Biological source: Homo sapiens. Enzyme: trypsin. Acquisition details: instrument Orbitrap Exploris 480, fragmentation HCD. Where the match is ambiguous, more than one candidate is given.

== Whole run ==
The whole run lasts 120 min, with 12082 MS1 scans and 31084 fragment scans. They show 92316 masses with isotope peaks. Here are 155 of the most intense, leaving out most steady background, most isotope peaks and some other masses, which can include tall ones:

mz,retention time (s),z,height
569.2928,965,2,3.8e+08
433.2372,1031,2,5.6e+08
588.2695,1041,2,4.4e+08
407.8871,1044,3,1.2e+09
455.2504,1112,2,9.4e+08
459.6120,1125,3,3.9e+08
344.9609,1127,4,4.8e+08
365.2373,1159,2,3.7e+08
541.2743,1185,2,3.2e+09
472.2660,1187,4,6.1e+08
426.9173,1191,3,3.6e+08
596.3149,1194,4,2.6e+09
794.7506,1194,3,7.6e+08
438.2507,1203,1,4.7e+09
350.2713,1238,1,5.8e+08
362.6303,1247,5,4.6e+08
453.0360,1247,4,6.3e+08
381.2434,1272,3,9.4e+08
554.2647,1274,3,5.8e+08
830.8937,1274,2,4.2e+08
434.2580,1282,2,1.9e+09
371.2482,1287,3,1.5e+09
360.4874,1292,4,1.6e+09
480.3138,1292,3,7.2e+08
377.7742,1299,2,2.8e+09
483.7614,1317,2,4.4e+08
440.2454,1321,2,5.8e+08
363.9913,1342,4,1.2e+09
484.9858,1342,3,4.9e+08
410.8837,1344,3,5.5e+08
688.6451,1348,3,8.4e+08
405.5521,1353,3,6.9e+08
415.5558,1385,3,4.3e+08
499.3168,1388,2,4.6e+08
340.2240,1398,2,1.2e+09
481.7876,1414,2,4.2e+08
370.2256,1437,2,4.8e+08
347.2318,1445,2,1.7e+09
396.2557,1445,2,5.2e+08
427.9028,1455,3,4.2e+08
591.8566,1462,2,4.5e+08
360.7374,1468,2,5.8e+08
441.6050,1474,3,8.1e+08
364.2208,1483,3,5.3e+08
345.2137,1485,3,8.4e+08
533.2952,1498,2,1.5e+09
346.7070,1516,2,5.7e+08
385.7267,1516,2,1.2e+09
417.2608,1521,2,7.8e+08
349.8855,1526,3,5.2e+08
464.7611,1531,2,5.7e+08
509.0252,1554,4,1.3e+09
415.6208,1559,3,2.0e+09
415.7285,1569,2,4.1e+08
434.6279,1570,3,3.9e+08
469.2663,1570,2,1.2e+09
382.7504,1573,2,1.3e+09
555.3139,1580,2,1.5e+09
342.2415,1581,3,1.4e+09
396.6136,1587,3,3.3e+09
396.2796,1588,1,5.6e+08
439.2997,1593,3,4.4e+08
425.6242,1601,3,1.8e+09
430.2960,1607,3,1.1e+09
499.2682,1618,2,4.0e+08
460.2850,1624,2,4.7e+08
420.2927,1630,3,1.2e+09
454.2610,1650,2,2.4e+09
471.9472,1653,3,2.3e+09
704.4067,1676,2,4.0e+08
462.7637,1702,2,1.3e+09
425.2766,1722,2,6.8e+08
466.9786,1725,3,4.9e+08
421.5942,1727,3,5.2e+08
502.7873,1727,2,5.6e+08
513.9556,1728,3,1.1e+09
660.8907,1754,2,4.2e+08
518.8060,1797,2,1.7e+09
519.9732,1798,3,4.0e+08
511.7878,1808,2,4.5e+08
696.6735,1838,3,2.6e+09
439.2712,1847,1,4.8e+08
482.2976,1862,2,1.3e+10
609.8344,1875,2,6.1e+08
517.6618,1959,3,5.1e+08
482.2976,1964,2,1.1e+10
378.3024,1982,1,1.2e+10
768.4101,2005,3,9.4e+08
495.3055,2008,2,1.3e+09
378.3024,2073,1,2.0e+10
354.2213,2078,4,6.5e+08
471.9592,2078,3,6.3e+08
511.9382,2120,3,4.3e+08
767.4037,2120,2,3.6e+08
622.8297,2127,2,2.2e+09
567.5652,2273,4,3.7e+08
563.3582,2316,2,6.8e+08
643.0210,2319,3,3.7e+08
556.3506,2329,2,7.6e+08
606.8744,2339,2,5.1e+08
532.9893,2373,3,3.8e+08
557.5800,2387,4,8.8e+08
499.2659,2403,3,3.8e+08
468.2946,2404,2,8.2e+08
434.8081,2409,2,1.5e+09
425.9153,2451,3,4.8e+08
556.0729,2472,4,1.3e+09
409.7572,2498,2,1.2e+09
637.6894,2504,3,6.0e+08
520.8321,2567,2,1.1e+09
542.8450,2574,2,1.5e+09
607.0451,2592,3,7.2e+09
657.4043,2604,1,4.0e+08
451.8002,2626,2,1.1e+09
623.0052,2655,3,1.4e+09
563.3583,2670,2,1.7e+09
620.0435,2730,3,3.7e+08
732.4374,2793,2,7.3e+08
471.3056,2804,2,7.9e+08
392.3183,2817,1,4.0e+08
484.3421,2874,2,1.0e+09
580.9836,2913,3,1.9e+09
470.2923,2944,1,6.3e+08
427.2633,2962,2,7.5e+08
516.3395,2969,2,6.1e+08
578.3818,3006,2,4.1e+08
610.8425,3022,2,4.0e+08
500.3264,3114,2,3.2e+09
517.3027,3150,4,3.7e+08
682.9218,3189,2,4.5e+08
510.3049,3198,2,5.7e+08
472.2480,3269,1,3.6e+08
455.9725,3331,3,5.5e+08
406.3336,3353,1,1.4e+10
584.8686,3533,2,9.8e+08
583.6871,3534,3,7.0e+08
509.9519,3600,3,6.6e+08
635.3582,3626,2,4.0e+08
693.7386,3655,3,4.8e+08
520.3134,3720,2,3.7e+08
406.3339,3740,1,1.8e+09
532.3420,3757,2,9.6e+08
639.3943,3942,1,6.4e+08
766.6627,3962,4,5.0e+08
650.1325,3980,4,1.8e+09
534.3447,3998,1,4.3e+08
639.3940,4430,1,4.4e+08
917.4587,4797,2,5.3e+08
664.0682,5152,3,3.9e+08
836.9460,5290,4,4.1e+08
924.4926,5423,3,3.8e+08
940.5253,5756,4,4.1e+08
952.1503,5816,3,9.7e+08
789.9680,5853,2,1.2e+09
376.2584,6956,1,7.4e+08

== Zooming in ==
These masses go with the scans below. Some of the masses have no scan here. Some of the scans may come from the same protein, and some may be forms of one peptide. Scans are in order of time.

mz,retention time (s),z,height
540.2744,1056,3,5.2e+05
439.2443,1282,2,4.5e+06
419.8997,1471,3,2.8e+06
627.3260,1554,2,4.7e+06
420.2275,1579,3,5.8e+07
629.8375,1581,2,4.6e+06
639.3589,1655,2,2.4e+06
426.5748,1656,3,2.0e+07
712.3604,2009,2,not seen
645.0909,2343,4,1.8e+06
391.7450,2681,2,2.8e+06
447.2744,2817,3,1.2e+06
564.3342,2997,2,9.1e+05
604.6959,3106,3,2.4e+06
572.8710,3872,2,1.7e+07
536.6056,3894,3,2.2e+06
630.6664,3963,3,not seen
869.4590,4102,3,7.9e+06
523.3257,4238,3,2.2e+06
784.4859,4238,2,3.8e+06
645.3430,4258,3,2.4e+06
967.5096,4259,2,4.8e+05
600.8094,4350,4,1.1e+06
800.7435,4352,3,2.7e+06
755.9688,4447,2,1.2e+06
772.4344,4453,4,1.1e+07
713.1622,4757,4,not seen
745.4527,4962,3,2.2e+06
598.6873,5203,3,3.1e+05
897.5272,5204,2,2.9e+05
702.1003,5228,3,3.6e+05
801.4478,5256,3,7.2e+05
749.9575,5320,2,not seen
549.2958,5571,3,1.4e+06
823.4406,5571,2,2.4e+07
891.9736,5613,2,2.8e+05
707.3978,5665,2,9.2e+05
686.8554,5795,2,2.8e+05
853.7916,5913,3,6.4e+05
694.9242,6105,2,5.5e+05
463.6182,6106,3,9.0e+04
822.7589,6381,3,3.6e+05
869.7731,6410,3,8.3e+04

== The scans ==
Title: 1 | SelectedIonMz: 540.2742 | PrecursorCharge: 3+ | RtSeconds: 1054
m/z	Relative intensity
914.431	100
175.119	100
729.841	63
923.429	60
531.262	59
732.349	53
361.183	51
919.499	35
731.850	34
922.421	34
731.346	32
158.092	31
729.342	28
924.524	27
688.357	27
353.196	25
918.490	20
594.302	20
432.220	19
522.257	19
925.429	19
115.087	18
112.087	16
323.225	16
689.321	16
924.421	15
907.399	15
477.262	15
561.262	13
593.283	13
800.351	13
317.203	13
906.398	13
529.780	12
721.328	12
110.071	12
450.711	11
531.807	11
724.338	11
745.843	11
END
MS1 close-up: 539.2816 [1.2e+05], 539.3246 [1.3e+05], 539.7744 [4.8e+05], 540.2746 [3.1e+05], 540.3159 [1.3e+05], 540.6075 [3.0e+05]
What it could be: {"[+304.2071]-ERDPQQEQER": "99%"}
Labelled peaks: 175.119 is y1, 432.220 is y3, 561.262 is y4, 689.321 is y5, 914.431 is y7, 593.283 is y9(2+), 353.196 is b3(2+), 529.780 is b6(2+), 594.302 is b7(2+), 158.092 is y1-NH3, 800.351 is y6-NH3, 688.357 is b3-NH3, 112.087 is imm. R-NH3

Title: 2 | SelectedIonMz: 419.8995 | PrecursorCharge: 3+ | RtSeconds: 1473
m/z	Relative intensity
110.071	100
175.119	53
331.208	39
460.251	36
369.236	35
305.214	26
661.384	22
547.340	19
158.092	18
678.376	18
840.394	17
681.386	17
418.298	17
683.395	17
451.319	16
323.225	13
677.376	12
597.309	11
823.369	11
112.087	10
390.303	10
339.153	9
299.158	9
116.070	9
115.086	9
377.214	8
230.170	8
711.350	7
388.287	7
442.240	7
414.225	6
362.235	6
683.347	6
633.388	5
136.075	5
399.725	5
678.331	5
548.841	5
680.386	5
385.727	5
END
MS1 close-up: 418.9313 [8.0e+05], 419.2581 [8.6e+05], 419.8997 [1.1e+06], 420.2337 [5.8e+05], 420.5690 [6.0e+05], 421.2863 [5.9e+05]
What it could be: {"[+304.2071]-IENHEGVR": "99%"}
Labelled peaks: 175.119 is y1, 331.208 is y3, 460.251 is y4, 597.309 is y5, 299.158 is y5(2+), 711.350 is y6, 840.394 is y7, 418.298 is b1, 547.340 is b2, 661.384 is b3, 399.725 is b4(2+), 158.092 is y1-NH3, 442.240 is y4-H2O, 823.369 is y7-NH3, 390.303 is a1, 633.388 is a3, 414.225 is p-NH3(3+), 110.071 is imm. H, 112.087 is imm. R-NH3, 305.214 is intact tag

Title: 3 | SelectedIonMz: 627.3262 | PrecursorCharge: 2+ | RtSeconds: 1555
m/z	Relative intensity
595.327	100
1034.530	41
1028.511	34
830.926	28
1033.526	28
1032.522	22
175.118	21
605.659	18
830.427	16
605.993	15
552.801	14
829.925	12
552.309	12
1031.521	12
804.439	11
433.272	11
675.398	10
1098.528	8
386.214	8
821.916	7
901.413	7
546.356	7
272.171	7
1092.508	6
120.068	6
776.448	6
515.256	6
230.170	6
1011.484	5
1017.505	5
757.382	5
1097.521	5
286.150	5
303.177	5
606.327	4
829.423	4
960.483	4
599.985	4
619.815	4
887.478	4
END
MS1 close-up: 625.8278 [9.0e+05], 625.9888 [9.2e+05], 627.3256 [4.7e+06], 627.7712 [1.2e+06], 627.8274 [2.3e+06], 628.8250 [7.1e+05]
What it could be: {"[+304.2071]-QIEEM[+15.9949]QR": "90%"}
Labelled peaks: 175.118 is y1, 303.177 is y2, 433.272 is b1, 546.356 is b2, 675.398 is b3, 804.439 is b4, 286.150 is y2-NH3, 386.214 is y3-CH4SO, 515.256 is y4-CH4SO, 757.382 is y6-CH4SO, 887.478 is b5-CH4SO, 776.448 is a4, 595.327 is p-CH4SO(2+)

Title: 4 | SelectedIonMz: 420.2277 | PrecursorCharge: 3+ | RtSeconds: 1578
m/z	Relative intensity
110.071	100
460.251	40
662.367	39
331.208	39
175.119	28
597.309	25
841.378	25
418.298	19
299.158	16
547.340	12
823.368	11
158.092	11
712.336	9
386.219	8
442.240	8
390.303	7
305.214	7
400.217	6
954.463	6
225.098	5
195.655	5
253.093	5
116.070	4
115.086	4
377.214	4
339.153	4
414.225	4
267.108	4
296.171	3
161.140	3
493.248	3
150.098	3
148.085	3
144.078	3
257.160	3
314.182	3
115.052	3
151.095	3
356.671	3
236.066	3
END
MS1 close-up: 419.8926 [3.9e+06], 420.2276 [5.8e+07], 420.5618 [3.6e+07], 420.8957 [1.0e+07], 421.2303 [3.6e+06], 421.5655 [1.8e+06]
Against scan 2, this peptide measures about 0.98 Da heavier. The peaks in common include that scan's b1, b2, y1, y3, y4, y5 and y5(2+). Moved by the same mass, divided by the ion's charge: that scan's b3 to 662.367, b4(2+) to 400.217, y6 to 712.336, y7 to 841.378.
What it could be: {"[+304.2071]-IEN[+0.9840]HEGVR": "99%"}
Labelled peaks: 175.119 is y1, 331.208 is y3, 460.251 is y4, 597.309 is y5, 299.158 is y5(2+), 712.336 is y6, 356.671 is y6(2+), 841.378 is y7, 418.298 is b1, 547.340 is b2, 662.367 is b3, 400.217 is b4(2+), 493.248 is b6(2+), 158.092 is y1-NH3, 257.160 is y2-NH3, 314.182 is y3-NH3, 442.240 is y4-H2O, 823.368 is y7-H2O, 390.303 is a1, 414.225 is p-H2O(3+), 225.098 is int. N[+0.9840]H-CO, 253.093 is int. N[+0.9840]H, 267.108 is int. HE, 110.071 is imm. H, 305.214 is intact tag

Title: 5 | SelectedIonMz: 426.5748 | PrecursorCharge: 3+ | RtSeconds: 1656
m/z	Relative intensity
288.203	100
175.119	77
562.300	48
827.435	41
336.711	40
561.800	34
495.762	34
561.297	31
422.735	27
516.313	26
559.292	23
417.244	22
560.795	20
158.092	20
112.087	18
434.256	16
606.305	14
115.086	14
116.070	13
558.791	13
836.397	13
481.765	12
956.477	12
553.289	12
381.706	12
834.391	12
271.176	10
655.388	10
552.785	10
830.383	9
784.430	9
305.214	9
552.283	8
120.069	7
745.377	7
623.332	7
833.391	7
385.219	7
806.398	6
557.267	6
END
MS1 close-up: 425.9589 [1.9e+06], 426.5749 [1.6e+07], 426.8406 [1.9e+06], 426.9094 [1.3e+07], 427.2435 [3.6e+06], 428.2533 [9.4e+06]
What it could be: {"[+304.2071]-EGDRVEIR": "99%"}
Labelled peaks: 175.119 is y1, 288.203 is y2, 417.244 is y3, 516.313 is y4, 336.711 is y5(2+), 422.735 is y7(2+), 434.256 is b1, 606.305 is b3, 381.706 is b4(2+), 495.762 is b6(2+), 158.092 is y1-NH3, 271.176 is y2-NH3, 655.388 is y5-NH3, 385.219 is y6-H2O(2+), 827.435 is y7-NH3, 745.377 is b4-NH3, 112.087 is imm. R-NH3, 305.214 is intact tag

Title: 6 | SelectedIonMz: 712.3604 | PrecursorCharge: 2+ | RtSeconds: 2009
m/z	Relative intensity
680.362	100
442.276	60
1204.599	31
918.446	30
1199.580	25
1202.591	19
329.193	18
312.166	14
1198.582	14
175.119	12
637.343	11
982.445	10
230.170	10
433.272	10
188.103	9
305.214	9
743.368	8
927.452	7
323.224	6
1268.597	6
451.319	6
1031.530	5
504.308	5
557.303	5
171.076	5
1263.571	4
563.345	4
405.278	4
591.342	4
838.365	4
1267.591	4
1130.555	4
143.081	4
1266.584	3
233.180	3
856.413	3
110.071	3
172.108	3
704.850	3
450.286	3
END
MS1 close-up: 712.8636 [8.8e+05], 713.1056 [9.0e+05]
What it could be: {"[+304.2071]-QASM[+15.9949]EDIPGR": "99%"}
Labelled peaks: 175.119 is y1, 329.193 is y3, 442.276 is y4, 557.303 is y5, 433.272 is b1, 504.308 is b2, 591.342 is b3, 982.445 is b6, 312.166 is y3-NH3, 856.413 is y8-CH4SO, 927.452 is y9-CH4SO, 918.446 is b6-CH4SO, 1031.530 is b7-CH4SO, 405.278 is a1, 563.345 is a3, 680.362 is p-CH4SO(2+), 305.214 is intact tag

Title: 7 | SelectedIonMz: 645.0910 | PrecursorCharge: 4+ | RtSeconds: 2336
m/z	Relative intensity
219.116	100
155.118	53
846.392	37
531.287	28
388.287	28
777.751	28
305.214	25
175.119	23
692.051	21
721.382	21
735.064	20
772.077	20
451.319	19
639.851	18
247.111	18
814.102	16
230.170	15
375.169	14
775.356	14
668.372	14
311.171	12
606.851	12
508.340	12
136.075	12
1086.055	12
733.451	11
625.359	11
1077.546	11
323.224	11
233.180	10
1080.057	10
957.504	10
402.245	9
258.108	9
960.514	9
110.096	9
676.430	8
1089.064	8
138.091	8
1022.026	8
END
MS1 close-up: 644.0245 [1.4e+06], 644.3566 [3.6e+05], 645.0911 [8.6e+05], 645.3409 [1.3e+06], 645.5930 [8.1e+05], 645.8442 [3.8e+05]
What it could be: {"M[+15.9949]VQEAEK[+304.2071]YK[+304.2071]AEDEVQR": "99%"}
Labelled peaks: 175.119 is y1, 402.245 is y3, 531.287 is y4, 775.356 is y6, 846.392 is y7, 639.851 is y8(2+), 721.382 is y9(2+), 625.359 is y10(3+), 668.372 is y11(3+), 692.051 is y12(3+), 735.064 is y13(3+), 777.751 is y14(3+), 247.111 is b2, 375.169 is b3, 311.171 is b3-CH4SO, 219.116 is a2, 258.108 is int. QE, 136.075 is imm. Y, 305.214 is intact tag

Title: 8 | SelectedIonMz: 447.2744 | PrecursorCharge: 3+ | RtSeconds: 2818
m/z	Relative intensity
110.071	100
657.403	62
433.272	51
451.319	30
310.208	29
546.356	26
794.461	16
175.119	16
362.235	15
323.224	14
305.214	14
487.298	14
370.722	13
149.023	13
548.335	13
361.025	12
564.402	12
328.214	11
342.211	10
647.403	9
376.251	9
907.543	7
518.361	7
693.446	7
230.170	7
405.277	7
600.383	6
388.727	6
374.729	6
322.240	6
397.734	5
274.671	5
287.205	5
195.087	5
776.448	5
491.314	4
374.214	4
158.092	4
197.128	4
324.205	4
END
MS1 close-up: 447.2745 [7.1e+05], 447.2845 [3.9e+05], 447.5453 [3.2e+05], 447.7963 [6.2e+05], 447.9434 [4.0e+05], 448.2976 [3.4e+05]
What it could be: {"[+304.2071]-QLHGLLQAR": "99%"}
Labelled peaks: 175.119 is y1, 374.214 is y3, 487.298 is y4, 600.383 is y5, 657.403 is y6, 794.461 is y7, 397.734 is y7(2+), 907.543 is y8, 433.272 is b1, 546.356 is b2, 342.211 is b3(2+), 370.722 is b4(2+), 158.092 is y1-NH3, 405.277 is a1, 518.361 is a2, 195.087 is int. HG, 110.071 is imm. H, 305.214 is intact tag

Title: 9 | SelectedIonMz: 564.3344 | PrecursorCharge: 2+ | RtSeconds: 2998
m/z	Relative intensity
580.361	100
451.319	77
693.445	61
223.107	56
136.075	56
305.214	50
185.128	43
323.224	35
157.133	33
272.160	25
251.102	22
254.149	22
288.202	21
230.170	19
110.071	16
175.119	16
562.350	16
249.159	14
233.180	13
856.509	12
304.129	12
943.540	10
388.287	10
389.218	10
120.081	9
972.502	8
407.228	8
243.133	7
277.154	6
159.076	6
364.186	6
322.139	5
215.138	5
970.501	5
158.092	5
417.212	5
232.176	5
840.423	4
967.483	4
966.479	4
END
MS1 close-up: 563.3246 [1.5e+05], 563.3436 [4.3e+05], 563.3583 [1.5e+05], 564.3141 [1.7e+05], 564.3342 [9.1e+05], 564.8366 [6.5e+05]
What it could be: {"LASYLEK[+304.2071]": "99%"}
Labelled peaks: 451.319 is y1, 580.361 is y2, 693.445 is y3, 856.509 is y4, 943.540 is y5, 185.128 is b2, 272.160 is b3, 562.350 is y2-H2O, 254.149 is b3-H2O, 417.212 is b4-H2O, 157.133 is a2, 159.076 is int. AS, 215.138 is int. LE-CO, 223.107 is int. SY-CO, 243.133 is int. LE, 249.159 is int. YL-CO, 251.102 is int. SY, 277.154 is int. YL, 304.129 is int. ASY-H2O, 322.139 is int. ASY, 364.186 is int. SYL, 136.075 is imm. Y, 305.214 is intact tag

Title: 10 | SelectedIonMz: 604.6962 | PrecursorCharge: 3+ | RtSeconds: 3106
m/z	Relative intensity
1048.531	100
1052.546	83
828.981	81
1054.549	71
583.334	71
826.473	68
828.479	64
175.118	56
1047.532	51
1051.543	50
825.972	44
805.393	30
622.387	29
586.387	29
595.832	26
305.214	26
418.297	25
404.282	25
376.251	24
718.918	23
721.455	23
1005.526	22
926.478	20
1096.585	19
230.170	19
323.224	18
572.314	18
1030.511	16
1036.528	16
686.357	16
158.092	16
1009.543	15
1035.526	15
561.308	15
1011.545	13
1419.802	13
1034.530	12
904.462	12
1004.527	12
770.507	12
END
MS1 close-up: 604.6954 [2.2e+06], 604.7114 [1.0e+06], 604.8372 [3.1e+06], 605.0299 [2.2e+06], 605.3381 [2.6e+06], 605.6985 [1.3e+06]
What it could be: {"[+304.2071]-APIIAVTRNPQTAR": "90%"}
Labelled peaks: 175.118 is y1, 572.314 is y5, 686.357 is y6, 718.918 is y13(2+), 376.251 is b1, 586.387 is b3, 770.507 is b5, 158.092 is y1-NH3, 926.478 is y8-NH3, 1096.585 is y10-NH3, 1419.802 is y13-NH3, 305.214 is intact tag

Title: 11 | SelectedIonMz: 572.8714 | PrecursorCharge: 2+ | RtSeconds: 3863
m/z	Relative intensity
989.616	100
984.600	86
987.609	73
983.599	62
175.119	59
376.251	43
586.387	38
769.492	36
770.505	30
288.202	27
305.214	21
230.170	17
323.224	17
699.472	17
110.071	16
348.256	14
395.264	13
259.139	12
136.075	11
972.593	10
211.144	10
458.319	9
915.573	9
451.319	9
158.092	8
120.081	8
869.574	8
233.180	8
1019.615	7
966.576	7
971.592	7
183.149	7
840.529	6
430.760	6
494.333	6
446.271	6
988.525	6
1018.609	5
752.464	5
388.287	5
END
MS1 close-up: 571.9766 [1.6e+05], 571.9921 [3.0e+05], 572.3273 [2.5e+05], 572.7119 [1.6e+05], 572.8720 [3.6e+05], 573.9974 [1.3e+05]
Against scan 10, this peptide measures about 667.34 Da lighter. The peaks in common include that scan's b1, b3, b5 and y1.
What it could be: {"[+304.2071]-APIIAVTR": "99%"}
Labelled peaks: 175.119 is y1, 446.271 is y4, 769.492 is y7, 376.251 is b1, 586.387 is b3, 699.472 is b4, 770.505 is b5, 869.574 is b6, 158.092 is y1-NH3, 259.139 is y2-NH3, 752.464 is y7-NH3, 348.256 is a1, 395.264 is int. PIIA, 494.333 is int. PIIAV, 305.214 is intact tag

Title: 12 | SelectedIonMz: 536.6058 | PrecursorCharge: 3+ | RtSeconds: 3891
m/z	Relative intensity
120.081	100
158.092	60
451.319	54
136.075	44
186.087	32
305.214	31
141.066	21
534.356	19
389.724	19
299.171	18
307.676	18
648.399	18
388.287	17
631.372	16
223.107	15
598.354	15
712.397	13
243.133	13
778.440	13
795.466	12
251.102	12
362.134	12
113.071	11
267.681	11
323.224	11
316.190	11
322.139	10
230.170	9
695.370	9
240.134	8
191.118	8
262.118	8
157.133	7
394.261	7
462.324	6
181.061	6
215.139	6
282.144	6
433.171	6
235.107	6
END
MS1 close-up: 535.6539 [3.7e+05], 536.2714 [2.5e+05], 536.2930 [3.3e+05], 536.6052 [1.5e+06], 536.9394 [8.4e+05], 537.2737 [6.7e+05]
What it could be: {"NALESYAFNM[+15.9949]K[+304.2071]": "99%"}
Labelled peaks: 451.319 is y1, 598.354 is y2, 712.397 is y3, 186.087 is b2, 299.171 is b3, 534.356 is y2-CH4SO, 648.399 is y3-CH4SO, 695.370 is y3-NH3, 795.466 is y4-CH4SO, 282.144 is b3-NH3, 158.092 is a2, 215.139 is int. LE-CO, 223.107 is int. SY-CO, 235.107 is int. YA, 243.133 is int. LE, 251.102 is int. SY, 262.118 is int. FN, 322.139 is int. SYA, 120.081 is imm. F, 136.075 is imm. Y, 305.214 is intact tag

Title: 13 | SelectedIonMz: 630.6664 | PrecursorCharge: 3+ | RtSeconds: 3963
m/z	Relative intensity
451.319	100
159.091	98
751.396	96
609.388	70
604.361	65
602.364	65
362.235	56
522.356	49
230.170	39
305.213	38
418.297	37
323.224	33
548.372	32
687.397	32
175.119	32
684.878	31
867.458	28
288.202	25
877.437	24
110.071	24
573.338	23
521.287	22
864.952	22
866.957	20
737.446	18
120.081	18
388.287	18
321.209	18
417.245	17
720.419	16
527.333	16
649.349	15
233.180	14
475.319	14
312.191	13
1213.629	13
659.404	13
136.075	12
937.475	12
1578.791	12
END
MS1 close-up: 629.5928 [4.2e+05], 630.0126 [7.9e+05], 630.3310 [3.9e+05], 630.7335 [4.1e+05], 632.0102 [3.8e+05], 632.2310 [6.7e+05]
What it could be: {"[+304.2071]-LGEM[+15.9949]WSEQSAK[+304.2071]": "99%"}
Labelled peaks: 451.319 is y1, 522.356 is y2, 609.388 is y3, 737.446 is y4, 418.297 is b1, 475.319 is b2, 604.361 is b3, 751.396 is b4, 937.475 is b5, 720.419 is y4-NH3, 687.397 is b4-CH4SO, 159.091 is imm. W, 305.213 is intact tag

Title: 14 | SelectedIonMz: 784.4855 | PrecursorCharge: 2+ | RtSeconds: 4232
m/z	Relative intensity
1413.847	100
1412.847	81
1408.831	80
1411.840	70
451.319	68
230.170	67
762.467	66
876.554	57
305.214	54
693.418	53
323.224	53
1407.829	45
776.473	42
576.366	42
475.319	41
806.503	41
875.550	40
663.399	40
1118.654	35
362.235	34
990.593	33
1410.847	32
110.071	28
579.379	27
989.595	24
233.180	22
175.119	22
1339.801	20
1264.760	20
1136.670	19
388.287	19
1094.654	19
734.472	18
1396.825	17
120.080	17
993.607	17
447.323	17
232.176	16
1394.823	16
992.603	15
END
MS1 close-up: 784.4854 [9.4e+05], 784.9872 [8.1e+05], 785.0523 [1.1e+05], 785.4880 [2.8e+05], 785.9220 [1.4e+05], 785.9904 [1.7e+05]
What it could be: {"[+304.2071]-GLTSVINQK[+304.2071]": "99%"}
Labelled peaks: 451.319 is y1, 579.379 is y2, 693.418 is y3, 806.503 is y4, 992.603 is y6, 362.235 is b1, 475.319 is b2, 576.366 is b3, 663.399 is b4, 762.467 is b5, 875.550 is b6, 989.595 is b7, 447.323 is a2, 734.472 is a5, 305.214 is intact tag, 993.607 is y6 M+1

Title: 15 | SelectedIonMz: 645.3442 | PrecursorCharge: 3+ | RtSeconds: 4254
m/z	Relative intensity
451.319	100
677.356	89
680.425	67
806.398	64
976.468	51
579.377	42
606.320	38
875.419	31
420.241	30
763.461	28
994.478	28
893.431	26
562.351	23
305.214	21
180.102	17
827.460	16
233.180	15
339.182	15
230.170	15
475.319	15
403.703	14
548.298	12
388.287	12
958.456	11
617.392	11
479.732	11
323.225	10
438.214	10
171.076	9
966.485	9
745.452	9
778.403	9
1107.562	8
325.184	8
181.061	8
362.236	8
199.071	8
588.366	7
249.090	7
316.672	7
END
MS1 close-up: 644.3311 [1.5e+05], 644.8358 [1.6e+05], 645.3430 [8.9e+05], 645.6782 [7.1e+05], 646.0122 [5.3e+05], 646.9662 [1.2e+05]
What it could be: {"[+304.2071]-DWAESTLM[+15.9949]TQK[+304.2071]": "99%"}
Labelled peaks: 451.319 is y1, 579.377 is y2, 680.425 is y3, 827.460 is y4, 420.241 is b1, 606.320 is b2, 677.356 is b3, 806.398 is b4, 893.431 is b5, 994.478 is b6, 1107.562 is b7, 562.351 is y2-NH3, 763.461 is y4-CH4SO, 875.419 is b5-H2O, 976.468 is b6-H2O, 778.403 is a4, 966.485 is a6, 249.090 is int. M[+15.9949]T, 305.214 is intact tag

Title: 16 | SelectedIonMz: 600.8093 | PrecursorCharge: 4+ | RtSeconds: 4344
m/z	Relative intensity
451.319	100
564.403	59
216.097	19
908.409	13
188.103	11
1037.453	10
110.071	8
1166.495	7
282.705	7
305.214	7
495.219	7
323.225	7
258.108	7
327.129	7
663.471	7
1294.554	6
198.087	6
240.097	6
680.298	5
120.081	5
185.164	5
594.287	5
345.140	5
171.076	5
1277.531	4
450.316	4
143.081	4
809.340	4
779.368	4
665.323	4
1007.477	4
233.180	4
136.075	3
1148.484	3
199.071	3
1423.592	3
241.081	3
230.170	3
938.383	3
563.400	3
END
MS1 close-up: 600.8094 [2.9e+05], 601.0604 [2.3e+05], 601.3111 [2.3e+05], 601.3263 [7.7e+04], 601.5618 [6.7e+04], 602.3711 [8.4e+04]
What it could be: {"NTEQEEGGEAVHEVEVVIK[+304.2071]": "90%"}
Labelled peaks: 451.319 is y1, 564.403 is y2, 282.705 is y2(2+), 663.471 is y3, 216.097 is b2, 345.140 is b3, 198.087 is b2-H2O, 199.071 is b2-NH3, 327.129 is b3-H2O, 188.103 is a2, 240.097 is int. EQ-H2O, 258.108 is int. EQ, 495.219 is int. HEVE, 110.071 is imm. H, 305.214 is intact tag

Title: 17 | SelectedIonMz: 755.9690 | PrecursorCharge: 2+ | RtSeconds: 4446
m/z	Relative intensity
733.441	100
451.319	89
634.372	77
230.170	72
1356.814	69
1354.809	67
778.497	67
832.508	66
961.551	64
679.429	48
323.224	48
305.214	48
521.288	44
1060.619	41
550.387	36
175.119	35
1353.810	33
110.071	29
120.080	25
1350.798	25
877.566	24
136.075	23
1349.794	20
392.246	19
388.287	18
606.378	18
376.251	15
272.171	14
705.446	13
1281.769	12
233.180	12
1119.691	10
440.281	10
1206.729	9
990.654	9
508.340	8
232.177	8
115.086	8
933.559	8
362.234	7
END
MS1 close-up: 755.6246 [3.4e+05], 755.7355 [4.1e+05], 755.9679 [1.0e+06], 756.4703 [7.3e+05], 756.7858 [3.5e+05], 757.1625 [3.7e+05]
What it could be: {"[+304.2071]-SELVVEVK[+304.2071]": "99%"}
Labelled peaks: 451.319 is y1, 550.387 is y2, 679.429 is y3, 778.497 is y4, 877.566 is y5, 990.654 is y6, 1119.691 is y7, 392.246 is b1, 521.288 is b2, 634.372 is b3, 733.441 is b4, 832.508 is b5, 961.551 is b6, 1060.619 is b7, 606.378 is a3, 705.446 is a4, 933.559 is a6, 305.214 is intact tag

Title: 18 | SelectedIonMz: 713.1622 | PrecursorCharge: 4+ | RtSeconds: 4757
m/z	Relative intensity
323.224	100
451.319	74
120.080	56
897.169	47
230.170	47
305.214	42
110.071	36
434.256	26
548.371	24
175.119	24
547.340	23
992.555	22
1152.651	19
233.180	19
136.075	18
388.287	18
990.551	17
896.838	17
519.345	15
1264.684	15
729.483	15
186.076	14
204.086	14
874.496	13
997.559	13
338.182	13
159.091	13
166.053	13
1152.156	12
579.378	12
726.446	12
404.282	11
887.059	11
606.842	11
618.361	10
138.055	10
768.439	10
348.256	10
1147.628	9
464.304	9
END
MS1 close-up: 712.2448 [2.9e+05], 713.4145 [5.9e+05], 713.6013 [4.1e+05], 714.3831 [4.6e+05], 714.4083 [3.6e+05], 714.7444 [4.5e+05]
What it could be: {"[+304.2071]-ELPSFLGK[+304.2071]RTDEAAFQK[+304.2071]": "90%"}
Labelled peaks: 451.319 is y1, 579.378 is y2, 726.446 is y3, 997.559 is y6, 1152.156 is y15(2+), 768.439 is y15(3+), 434.256 is b1, 547.340 is b2, 618.361 is b11(3+), 519.345 is a2, 120.080 is imm. F, 305.214 is intact tag, 1152.651 is y15(2+) M+1

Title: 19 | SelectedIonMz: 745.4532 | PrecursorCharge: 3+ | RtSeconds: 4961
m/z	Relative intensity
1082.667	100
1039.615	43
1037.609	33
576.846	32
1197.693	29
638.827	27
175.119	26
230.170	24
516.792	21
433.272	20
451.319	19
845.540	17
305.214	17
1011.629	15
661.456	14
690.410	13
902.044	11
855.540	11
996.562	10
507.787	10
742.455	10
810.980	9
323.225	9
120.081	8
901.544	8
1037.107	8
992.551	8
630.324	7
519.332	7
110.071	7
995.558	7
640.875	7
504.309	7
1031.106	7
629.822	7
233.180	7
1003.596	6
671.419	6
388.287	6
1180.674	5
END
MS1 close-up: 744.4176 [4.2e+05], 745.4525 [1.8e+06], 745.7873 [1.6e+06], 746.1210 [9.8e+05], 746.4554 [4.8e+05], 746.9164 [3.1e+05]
What it could be: {"[+304.2071]-QATK[+304.2071]DAGVIAGLNVLR": "99%"}
Labelled peaks: 175.119 is y1, 671.419 is y6, 742.455 is y7, 855.540 is y8, 1011.629 is y10, 1082.667 is y11, 1197.693 is y12, 901.544 is y15(2+), 433.272 is b1, 504.309 is b2, 519.332 is b4(2+), 576.846 is b5(2+), 640.875 is b7(2+), 690.410 is b8(2+), 810.980 is b11(2+), 1180.674 is y12-NH3, 305.214 is intact tag, 902.044 is y15(2+) M+1

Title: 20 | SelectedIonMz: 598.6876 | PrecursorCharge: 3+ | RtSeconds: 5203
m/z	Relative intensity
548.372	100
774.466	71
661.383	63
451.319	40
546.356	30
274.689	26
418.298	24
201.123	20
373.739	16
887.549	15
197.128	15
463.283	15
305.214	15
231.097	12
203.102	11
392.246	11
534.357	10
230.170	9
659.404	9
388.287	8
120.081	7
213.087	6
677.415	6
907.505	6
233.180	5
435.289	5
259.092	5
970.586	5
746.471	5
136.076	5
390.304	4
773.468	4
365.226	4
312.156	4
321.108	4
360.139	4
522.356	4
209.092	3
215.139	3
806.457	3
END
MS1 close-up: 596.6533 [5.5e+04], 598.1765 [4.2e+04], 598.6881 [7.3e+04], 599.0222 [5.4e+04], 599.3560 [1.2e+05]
What it could be: {"[+304.2071]-IQN[+0.9840]ILTEEPK[+304.2071]": "99%"}
Labelled peaks: 451.319 is y1, 548.372 is y2, 274.689 is y2(2+), 677.415 is y3, 806.457 is y4, 907.505 is y5, 418.298 is b1, 546.356 is b2, 661.383 is b3, 774.466 is b4, 887.549 is b5, 659.404 is y3-H2O, 970.586 is b6-H2O, 390.304 is a1, 746.471 is a4, 197.128 is int. LT-H2O, 203.102 is int. TE-CO, 213.087 is int. TE-H2O, 215.139 is int. LT, 231.097 is int. TE, 259.092 is int. EE, 360.139 is int. TEE, 305.214 is intact tag

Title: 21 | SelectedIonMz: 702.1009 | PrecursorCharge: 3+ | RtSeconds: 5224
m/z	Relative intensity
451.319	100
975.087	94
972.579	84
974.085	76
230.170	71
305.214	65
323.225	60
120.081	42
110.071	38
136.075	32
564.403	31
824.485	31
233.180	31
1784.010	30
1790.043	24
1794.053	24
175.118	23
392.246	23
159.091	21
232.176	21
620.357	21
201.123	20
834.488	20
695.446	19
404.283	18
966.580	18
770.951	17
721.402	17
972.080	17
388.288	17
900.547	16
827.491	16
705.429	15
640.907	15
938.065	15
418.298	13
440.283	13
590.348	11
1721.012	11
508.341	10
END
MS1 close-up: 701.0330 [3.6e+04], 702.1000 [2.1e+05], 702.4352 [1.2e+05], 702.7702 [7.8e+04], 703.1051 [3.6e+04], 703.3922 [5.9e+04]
What it could be: {"[+304.2071]-SVETLK[+304.2071]E[+14.0157]MIK[+304.2071]": "45%", "anything else": "55%"}
Labelled peaks: 451.319 is y1, 564.403 is y2, 695.446 is y3, 392.246 is b1, 620.357 is b3, 721.402 is b4, 834.488 is b5, 705.429 is b7(2+), 770.951 is b8(2+), 827.491 is b9(2+), 305.214 is intact tag

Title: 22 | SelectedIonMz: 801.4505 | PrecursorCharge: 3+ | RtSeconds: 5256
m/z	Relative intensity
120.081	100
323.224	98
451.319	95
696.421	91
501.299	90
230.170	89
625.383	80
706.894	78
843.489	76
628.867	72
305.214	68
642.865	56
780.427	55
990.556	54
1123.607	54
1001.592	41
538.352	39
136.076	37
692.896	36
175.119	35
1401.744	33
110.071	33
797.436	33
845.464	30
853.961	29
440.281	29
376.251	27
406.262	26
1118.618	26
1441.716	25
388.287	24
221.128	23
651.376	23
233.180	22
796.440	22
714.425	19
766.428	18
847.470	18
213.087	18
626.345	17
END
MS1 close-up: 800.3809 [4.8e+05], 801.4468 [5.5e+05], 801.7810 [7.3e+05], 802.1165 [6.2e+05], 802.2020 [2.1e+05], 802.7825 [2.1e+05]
What it could be: no peptide assigned

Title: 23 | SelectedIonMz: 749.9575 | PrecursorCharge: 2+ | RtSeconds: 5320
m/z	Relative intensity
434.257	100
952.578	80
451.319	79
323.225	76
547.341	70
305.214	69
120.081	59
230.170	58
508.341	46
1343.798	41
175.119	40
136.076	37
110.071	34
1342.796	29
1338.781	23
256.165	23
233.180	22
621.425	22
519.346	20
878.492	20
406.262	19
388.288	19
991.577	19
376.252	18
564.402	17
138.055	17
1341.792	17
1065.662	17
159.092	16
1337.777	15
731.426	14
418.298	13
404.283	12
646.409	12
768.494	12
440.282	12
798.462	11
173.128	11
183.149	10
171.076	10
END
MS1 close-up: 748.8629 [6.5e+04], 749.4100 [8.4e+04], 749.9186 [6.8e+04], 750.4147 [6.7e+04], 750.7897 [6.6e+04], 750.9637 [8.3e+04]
Against scan 18, the neutral mass is about 1350.72 Da lighter. The peaks in common include that scan's b1, b2 and y1.
What it could be: {"[+304.2071]-ELPSFLGK[+304.2071]": "99%"}
Labelled peaks: 451.319 is y1, 508.341 is y2, 621.425 is y3, 768.494 is y4, 952.578 is y6, 1065.662 is y7, 434.257 is b1, 547.341 is b2, 731.426 is b4, 878.492 is b5, 991.577 is b6, 406.262 is a1, 519.346 is a2, 120.081 is imm. F, 305.214 is intact tag

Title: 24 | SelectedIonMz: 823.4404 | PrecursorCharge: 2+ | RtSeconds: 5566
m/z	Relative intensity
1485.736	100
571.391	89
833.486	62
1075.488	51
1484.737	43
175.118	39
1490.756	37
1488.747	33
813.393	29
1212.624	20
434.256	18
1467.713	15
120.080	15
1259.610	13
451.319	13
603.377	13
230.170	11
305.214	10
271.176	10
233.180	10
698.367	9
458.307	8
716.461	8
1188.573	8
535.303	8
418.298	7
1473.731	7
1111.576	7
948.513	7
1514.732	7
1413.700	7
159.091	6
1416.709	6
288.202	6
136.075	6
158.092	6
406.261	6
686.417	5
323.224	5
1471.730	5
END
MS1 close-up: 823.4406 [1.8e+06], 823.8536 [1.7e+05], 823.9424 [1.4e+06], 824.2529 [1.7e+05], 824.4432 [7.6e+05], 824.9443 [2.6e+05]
What it could be: {"[+304.2071]-ETYDFDIAVLR": "99%"}
Labelled peaks: 175.118 is y1, 288.202 is y2, 458.307 is y4, 571.391 is y5, 686.417 is y6, 833.486 is y7, 948.513 is y8, 1111.576 is y9, 1212.624 is y10, 434.256 is b1, 535.303 is b2, 698.367 is b3, 813.393 is b4, 1075.488 is b6, 1188.573 is b7, 1259.610 is b8, 158.092 is y1-NH3, 271.176 is y2-NH3, 406.261 is a1, 120.080 is imm. F, 136.075 is imm. Y, 305.214 is intact tag

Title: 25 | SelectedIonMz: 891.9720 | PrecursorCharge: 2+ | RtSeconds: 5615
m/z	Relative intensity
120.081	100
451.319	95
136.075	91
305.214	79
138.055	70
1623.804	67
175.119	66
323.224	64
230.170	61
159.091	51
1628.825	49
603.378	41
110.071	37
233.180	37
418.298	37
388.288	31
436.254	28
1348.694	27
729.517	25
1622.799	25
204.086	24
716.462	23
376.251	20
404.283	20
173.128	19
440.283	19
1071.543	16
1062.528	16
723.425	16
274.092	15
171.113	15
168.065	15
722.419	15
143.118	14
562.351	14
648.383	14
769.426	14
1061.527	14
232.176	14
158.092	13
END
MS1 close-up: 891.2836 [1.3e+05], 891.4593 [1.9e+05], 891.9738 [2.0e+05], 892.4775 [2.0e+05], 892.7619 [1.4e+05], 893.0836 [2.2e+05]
What it could be: {"[+304.2071]-MYLGYEYVTAIR": "90%"}
Labelled peaks: 175.119 is y1, 722.419 is y6, 1071.543 is y9, 436.254 is b1, 769.426 is b4, 1061.527 is b6, 158.092 is y1-NH3, 136.075 is imm. Y, 305.214 is intact tag, 1062.528 is b6 M+1

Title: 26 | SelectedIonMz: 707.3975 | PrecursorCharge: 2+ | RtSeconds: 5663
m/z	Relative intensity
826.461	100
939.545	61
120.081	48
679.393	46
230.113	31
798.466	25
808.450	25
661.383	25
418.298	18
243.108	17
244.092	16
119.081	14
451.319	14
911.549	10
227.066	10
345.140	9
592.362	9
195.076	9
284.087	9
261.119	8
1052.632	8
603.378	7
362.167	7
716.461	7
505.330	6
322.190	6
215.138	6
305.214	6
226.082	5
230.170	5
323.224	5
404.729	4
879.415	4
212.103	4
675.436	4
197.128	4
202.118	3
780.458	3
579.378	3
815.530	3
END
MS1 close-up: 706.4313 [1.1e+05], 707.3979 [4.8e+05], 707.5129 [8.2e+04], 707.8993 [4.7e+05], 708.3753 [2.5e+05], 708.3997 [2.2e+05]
What it could be: {"[+304.2071]-LSSSFIITQN": "99%"}
Labelled peaks: 261.119 is y2, 362.167 is y3, 418.298 is b1, 505.330 is b2, 592.362 is b3, 679.393 is b4, 826.461 is b5, 939.545 is b6, 1052.632 is b7, 243.108 is y2-H2O, 244.092 is y2-NH3, 345.140 is y3-NH3, 661.383 is b4-H2O, 808.450 is b5-H2O, 798.466 is a5, 911.549 is a6, 197.128 is int. IT-H2O, 202.118 is int. TQ-CO, 212.103 is int. TQ-H2O, 215.138 is int. IT, 230.113 is int. TQ, 120.081 is imm. F, 305.214 is intact tag

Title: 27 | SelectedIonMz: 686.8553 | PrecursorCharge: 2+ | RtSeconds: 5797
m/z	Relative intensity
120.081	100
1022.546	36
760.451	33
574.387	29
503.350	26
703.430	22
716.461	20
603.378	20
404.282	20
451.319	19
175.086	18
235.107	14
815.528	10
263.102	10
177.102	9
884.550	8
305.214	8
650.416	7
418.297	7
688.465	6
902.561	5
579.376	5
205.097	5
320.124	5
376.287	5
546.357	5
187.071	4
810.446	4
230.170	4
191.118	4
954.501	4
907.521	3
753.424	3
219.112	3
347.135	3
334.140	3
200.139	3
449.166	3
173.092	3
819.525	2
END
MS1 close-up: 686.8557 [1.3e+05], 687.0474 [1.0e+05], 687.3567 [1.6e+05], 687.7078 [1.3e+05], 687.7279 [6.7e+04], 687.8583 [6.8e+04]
What it could be: {"[+304.2071]-VVAEGFDFAN": "99%"}
Labelled peaks: 404.282 is b1, 503.350 is b2, 574.387 is b3, 703.430 is b4, 760.451 is b5, 907.521 is b6, 1022.546 is b7, 187.071 is y2-NH3, 334.140 is y3-NH3, 449.166 is y4-NH3, 376.287 is a1, 177.102 is int. GF-CO, 191.118 is int. FA-CO, 205.097 is int. GF, 219.112 is int. FA, 235.107 is int. FD-CO, 263.102 is int. FD, 320.124 is int. GFD, 120.081 is imm. F, 305.214 is intact tag

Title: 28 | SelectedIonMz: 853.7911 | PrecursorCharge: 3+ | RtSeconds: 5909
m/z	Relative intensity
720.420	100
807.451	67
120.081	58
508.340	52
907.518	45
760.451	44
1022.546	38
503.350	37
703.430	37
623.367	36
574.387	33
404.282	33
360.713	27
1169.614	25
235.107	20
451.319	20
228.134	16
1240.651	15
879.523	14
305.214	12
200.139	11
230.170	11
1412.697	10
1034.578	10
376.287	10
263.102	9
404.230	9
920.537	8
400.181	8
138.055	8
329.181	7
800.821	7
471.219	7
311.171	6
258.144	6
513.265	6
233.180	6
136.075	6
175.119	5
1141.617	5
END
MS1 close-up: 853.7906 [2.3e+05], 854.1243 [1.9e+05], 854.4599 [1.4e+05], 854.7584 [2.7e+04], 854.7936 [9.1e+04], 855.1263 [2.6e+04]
Relative to scan 27, the neutral mass is about 1186.66 Da heavier. Shared peaks include that scan's b1, b2, b3, b4, b5, b6 and b7.
What it could be: {"[+304.2071]-VVAEGFDFAN[+0.9840]GINISPDGK[+304.2071]": "95%"}
Labelled peaks: 451.319 is y1, 508.340 is y2, 623.367 is y3, 720.420 is y4, 360.713 is y4(2+), 807.451 is y5, 404.230 is y5(2+), 920.537 is y6, 1034.578 is y7, 404.282 is b1, 503.350 is b2, 574.387 is b3, 703.430 is b4, 760.451 is b5, 907.518 is b6, 1022.546 is b7, 1169.614 is b8, 1240.651 is b9, 1412.697 is b11, 376.287 is a1, 879.523 is a6, 1141.617 is a8, 200.139 is int. IN-CO, 228.134 is int. IN, 235.107 is int. FD-CO, 263.102 is int. FD, 400.181 is int. N[+0.9840]GIN, 120.081 is imm. F, 305.214 is intact tag

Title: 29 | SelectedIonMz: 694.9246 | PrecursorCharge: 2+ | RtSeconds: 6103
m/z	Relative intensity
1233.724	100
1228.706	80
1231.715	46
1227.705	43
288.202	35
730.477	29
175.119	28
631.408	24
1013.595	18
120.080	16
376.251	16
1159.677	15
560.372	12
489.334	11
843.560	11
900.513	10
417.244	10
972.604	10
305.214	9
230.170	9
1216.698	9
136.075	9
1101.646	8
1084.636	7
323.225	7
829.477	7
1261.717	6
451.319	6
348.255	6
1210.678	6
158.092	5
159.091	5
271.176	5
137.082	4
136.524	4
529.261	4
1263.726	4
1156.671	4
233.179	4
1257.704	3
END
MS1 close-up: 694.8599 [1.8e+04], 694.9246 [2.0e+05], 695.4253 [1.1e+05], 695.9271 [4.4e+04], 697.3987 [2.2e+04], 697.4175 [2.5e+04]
What it could be: {"[+304.2071]-ALAAVLEELR": "99%"}
Labelled peaks: 175.119 is y1, 288.202 is y2, 417.244 is y3, 829.477 is y7, 900.513 is y8, 1013.595 is y9, 376.251 is b1, 489.334 is b2, 560.372 is b3, 631.408 is b4, 730.477 is b5, 843.560 is b6, 972.604 is b7, 1101.646 is b8, 158.092 is y1-NH3, 271.176 is y2-NH3, 529.261 is y4-NH3, 348.255 is a1, 305.214 is intact tag

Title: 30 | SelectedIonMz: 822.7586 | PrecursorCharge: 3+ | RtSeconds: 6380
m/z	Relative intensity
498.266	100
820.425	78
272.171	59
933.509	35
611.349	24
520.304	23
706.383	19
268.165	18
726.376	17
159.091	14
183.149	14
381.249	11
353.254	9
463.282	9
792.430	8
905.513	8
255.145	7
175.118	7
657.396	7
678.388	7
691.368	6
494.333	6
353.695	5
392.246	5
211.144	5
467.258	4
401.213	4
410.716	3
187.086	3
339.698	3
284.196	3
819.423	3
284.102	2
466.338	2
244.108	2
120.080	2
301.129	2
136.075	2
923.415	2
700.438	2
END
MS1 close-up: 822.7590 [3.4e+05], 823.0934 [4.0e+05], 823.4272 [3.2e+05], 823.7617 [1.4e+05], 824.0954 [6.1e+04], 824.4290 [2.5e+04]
What it could be: {"[+304.2071]-SAGWNIPIGLLYC[+47.9847]DLPEPR": "80%", "anything else": "20%"}
Labelled peaks: 175.118 is y1, 272.171 is y2, 401.213 is y3, 498.266 is y4, 611.349 is y5, 726.376 is y6, 392.246 is b1, 463.282 is b2, 520.304 is b3, 706.383 is b4, 820.425 is b5, 933.509 is b6, 255.145 is y2-NH3, 678.388 is a4, 792.430 is a5, 905.513 is a6, 183.149 is int. IP-CO, 211.144 is int. IP, 244.108 is int. GW, 268.165 is int. PIG, 284.196 is int. IGL, 301.129 is int. WN, 381.249 is int. IPIG, 494.333 is int. PIGLL, 657.396 is int. PIGLLY, 136.075 is imm. Y, 159.091 is imm. W

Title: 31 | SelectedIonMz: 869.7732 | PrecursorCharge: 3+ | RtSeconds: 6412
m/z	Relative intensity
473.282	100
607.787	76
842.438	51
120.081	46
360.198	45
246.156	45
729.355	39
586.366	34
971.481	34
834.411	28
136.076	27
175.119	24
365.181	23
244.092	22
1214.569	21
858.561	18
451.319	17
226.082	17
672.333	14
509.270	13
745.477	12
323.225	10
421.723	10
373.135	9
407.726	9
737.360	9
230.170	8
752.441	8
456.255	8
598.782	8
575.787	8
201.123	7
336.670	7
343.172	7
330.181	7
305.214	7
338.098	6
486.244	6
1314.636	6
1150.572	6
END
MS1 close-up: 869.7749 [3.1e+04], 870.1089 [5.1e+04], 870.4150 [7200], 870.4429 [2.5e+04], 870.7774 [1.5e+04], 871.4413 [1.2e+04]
What it could be: {"[+304.2071]-GM[+15.9949]YGIENEVFLSLPC[+47.9847]ILNAR": "90%"}
Labelled peaks: 175.119 is y1, 246.156 is y2, 360.198 is y3, 473.282 is y4, 586.366 is y5, 737.360 is y6, 834.411 is y7, 509.270 is b2, 672.333 is b3, 729.355 is b4, 842.438 is b5, 971.481 is b6, 1214.569 is b8, 343.172 is y3-NH3, 456.255 is y4-NH3, 1150.572 is b8-CH4SO, 201.123 is int. LS, 226.082 is int. EN-H2O, 244.092 is int. EN, 373.135 is int. ENE, 120.081 is imm. F, 136.076 is imm. Y, 305.214 is intact tag

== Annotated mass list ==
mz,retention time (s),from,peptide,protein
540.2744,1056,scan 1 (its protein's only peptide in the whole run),[+304.2071]-ERDPQQEQER,ASPSCR1 (rests on one peptide)
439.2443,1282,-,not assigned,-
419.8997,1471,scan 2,[+304.2071]-IENHEGVR,PKM
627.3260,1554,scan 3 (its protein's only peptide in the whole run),[+304.2071]-QIEEM[+15.9949]QR,EXT2 (rests on one peptide)
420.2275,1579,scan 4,[+304.2071]-IEN[+0.9840]HEGVR,PKM
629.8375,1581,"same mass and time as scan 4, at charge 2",[+304.2071]-IEN[+0.9840]HEGVR,PKM
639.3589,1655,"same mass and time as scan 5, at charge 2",[+304.2071]-EGDRVEIR,MCAM
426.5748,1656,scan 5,[+304.2071]-EGDRVEIR,MCAM
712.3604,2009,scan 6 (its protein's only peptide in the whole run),[+304.2071]-QASM[+15.9949]EDIPGR,LXN (rests on one peptide)
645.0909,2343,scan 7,M[+15.9949]VQEAEK[+304.2071]YK[+304.2071]AEDEVQR,HSPA1A
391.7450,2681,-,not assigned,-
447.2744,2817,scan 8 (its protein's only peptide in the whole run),[+304.2071]-QLHGLLQAR,MINPP1 (rests on one peptide)
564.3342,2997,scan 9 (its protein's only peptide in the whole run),LASYLEK[+304.2071],"KRT13 (or a close relative), a contaminant (rests on one peptide)"
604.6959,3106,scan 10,[+304.2071]-APIIAVTRNPQTAR,PKM
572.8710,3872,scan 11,[+304.2071]-APIIAVTR,PKM
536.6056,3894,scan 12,NALESYAFNM[+15.9949]K[+304.2071],HSPA1A (or a close relative)
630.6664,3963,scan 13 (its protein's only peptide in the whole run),[+304.2071]-LGEM[+15.9949]WSEQSAK[+304.2071],HMGB2 (rests on one peptide)
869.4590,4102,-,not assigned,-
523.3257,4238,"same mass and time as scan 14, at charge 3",[+304.2071]-GLTSVINQK[+304.2071],LDHB
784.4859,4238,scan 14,[+304.2071]-GLTSVINQK[+304.2071],LDHB
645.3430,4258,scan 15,[+304.2071]-DWAESTLM[+15.9949]TQK[+304.2071],F10
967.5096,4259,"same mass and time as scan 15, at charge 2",[+304.2071]-DWAESTLM[+15.9949]TQK[+304.2071],F10
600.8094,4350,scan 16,NTEQEEGGEAVHEVEVVIK[+304.2071],F10
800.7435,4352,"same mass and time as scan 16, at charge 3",NTEQEEGGEAVHEVEVVIK[+304.2071],F10
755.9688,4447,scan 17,[+304.2071]-SELVVEVK[+304.2071],MCAM
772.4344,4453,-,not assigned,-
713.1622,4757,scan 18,[+304.2071]-ELPSFLGK[+304.2071]RTDEAAFQK[+304.2071],S100A4
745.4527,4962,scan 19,[+304.2071]-QATK[+304.2071]DAGVIAGLNVLR,HSPA1A (or a close relative)
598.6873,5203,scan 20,[+304.2071]-IQN[+0.9840]ILTEEPK[+304.2071],PON1
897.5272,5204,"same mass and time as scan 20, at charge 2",[+304.2071]-IQN[+0.9840]ILTEEPK[+304.2071],PON1
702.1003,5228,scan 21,[+304.2071]-SVETLK[+304.2071]E[+14.0157]MIK[+304.2071] (only a guess),"PKM, if the peptide is right"
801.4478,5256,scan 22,not assigned,-
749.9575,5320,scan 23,[+304.2071]-ELPSFLGK[+304.2071],S100A4
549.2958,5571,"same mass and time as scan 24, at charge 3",[+304.2071]-ETYDFDIAVLR,F10
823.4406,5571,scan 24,[+304.2071]-ETYDFDIAVLR,F10
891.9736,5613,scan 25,[+304.2071]-MYLGYEYVTAIR,TF
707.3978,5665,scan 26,[+304.2071]-LSSSFIITQN,F10
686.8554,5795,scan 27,[+304.2071]-VVAEGFDFAN,PON1
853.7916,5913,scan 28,[+304.2071]-VVAEGFDFAN[+0.9840]GINISPDGK[+304.2071],PON1
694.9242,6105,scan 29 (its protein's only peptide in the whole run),[+304.2071]-ALAAVLEELR,PTX3 (rests on one peptide)
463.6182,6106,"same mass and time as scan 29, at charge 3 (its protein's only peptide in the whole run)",[+304.2071]-ALAAVLEELR,PTX3 (rests on one peptide)
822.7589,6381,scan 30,[+304.2071]-SAGWNIPIGLLYC[+47.9847]DLPEPR (uncertain),"TF, if the peptide is right"
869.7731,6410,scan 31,[+304.2071]-GM[+15.9949]YGIENEVFLSLPC[+47.9847]ILNAR,LDHB

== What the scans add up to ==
- Scans 2, 4, 10 and 11: 3 peptides of Pyruvate kinase PKM (PKM, P14618). These scans cover residues 271-278 and 448-461 of its 531 residues. Scan 21 may belong here too.
- Scans 5 and 17: 2 peptides of Cell surface glycoprotein MUC18 (MCAM, P43121). These scans cover residues 264-271 and 606-613 of its 646 residues.
- Scans 7, 12 and 19: 3 peptides of Heat shock 70 kDa protein 1A (HSPA1A, P0DMV8). These scans cover residues 156-171, 518-533 and 540-550 of its 641 residues. 2 of the peptides could also come from a close relative.
- Scans 14 and 31: 2 peptides of L-lactate dehydrogenase B chain (LDHB, P07195). These scans cover residues 280-308 of its 334 residues.
- Scans 15, 16, 24 and 26: 4 peptides of Coagulation factor X (F10, P00742). These scans cover residues 292-310, 317-327, 347-357 and 392-401 of its 488 residues.
- Scans 18 and 23: 2 peptides of Protein S100-A4 (S100A4, P26447). These scans cover residues 41-57 of its 101 residues.
- Scans 20, 27 and 28: 3 peptides of Serum paraoxonase/arylesterase 1 (PON1, P27169). These scans cover residues 215-233 and 307-316 of its 355 residues.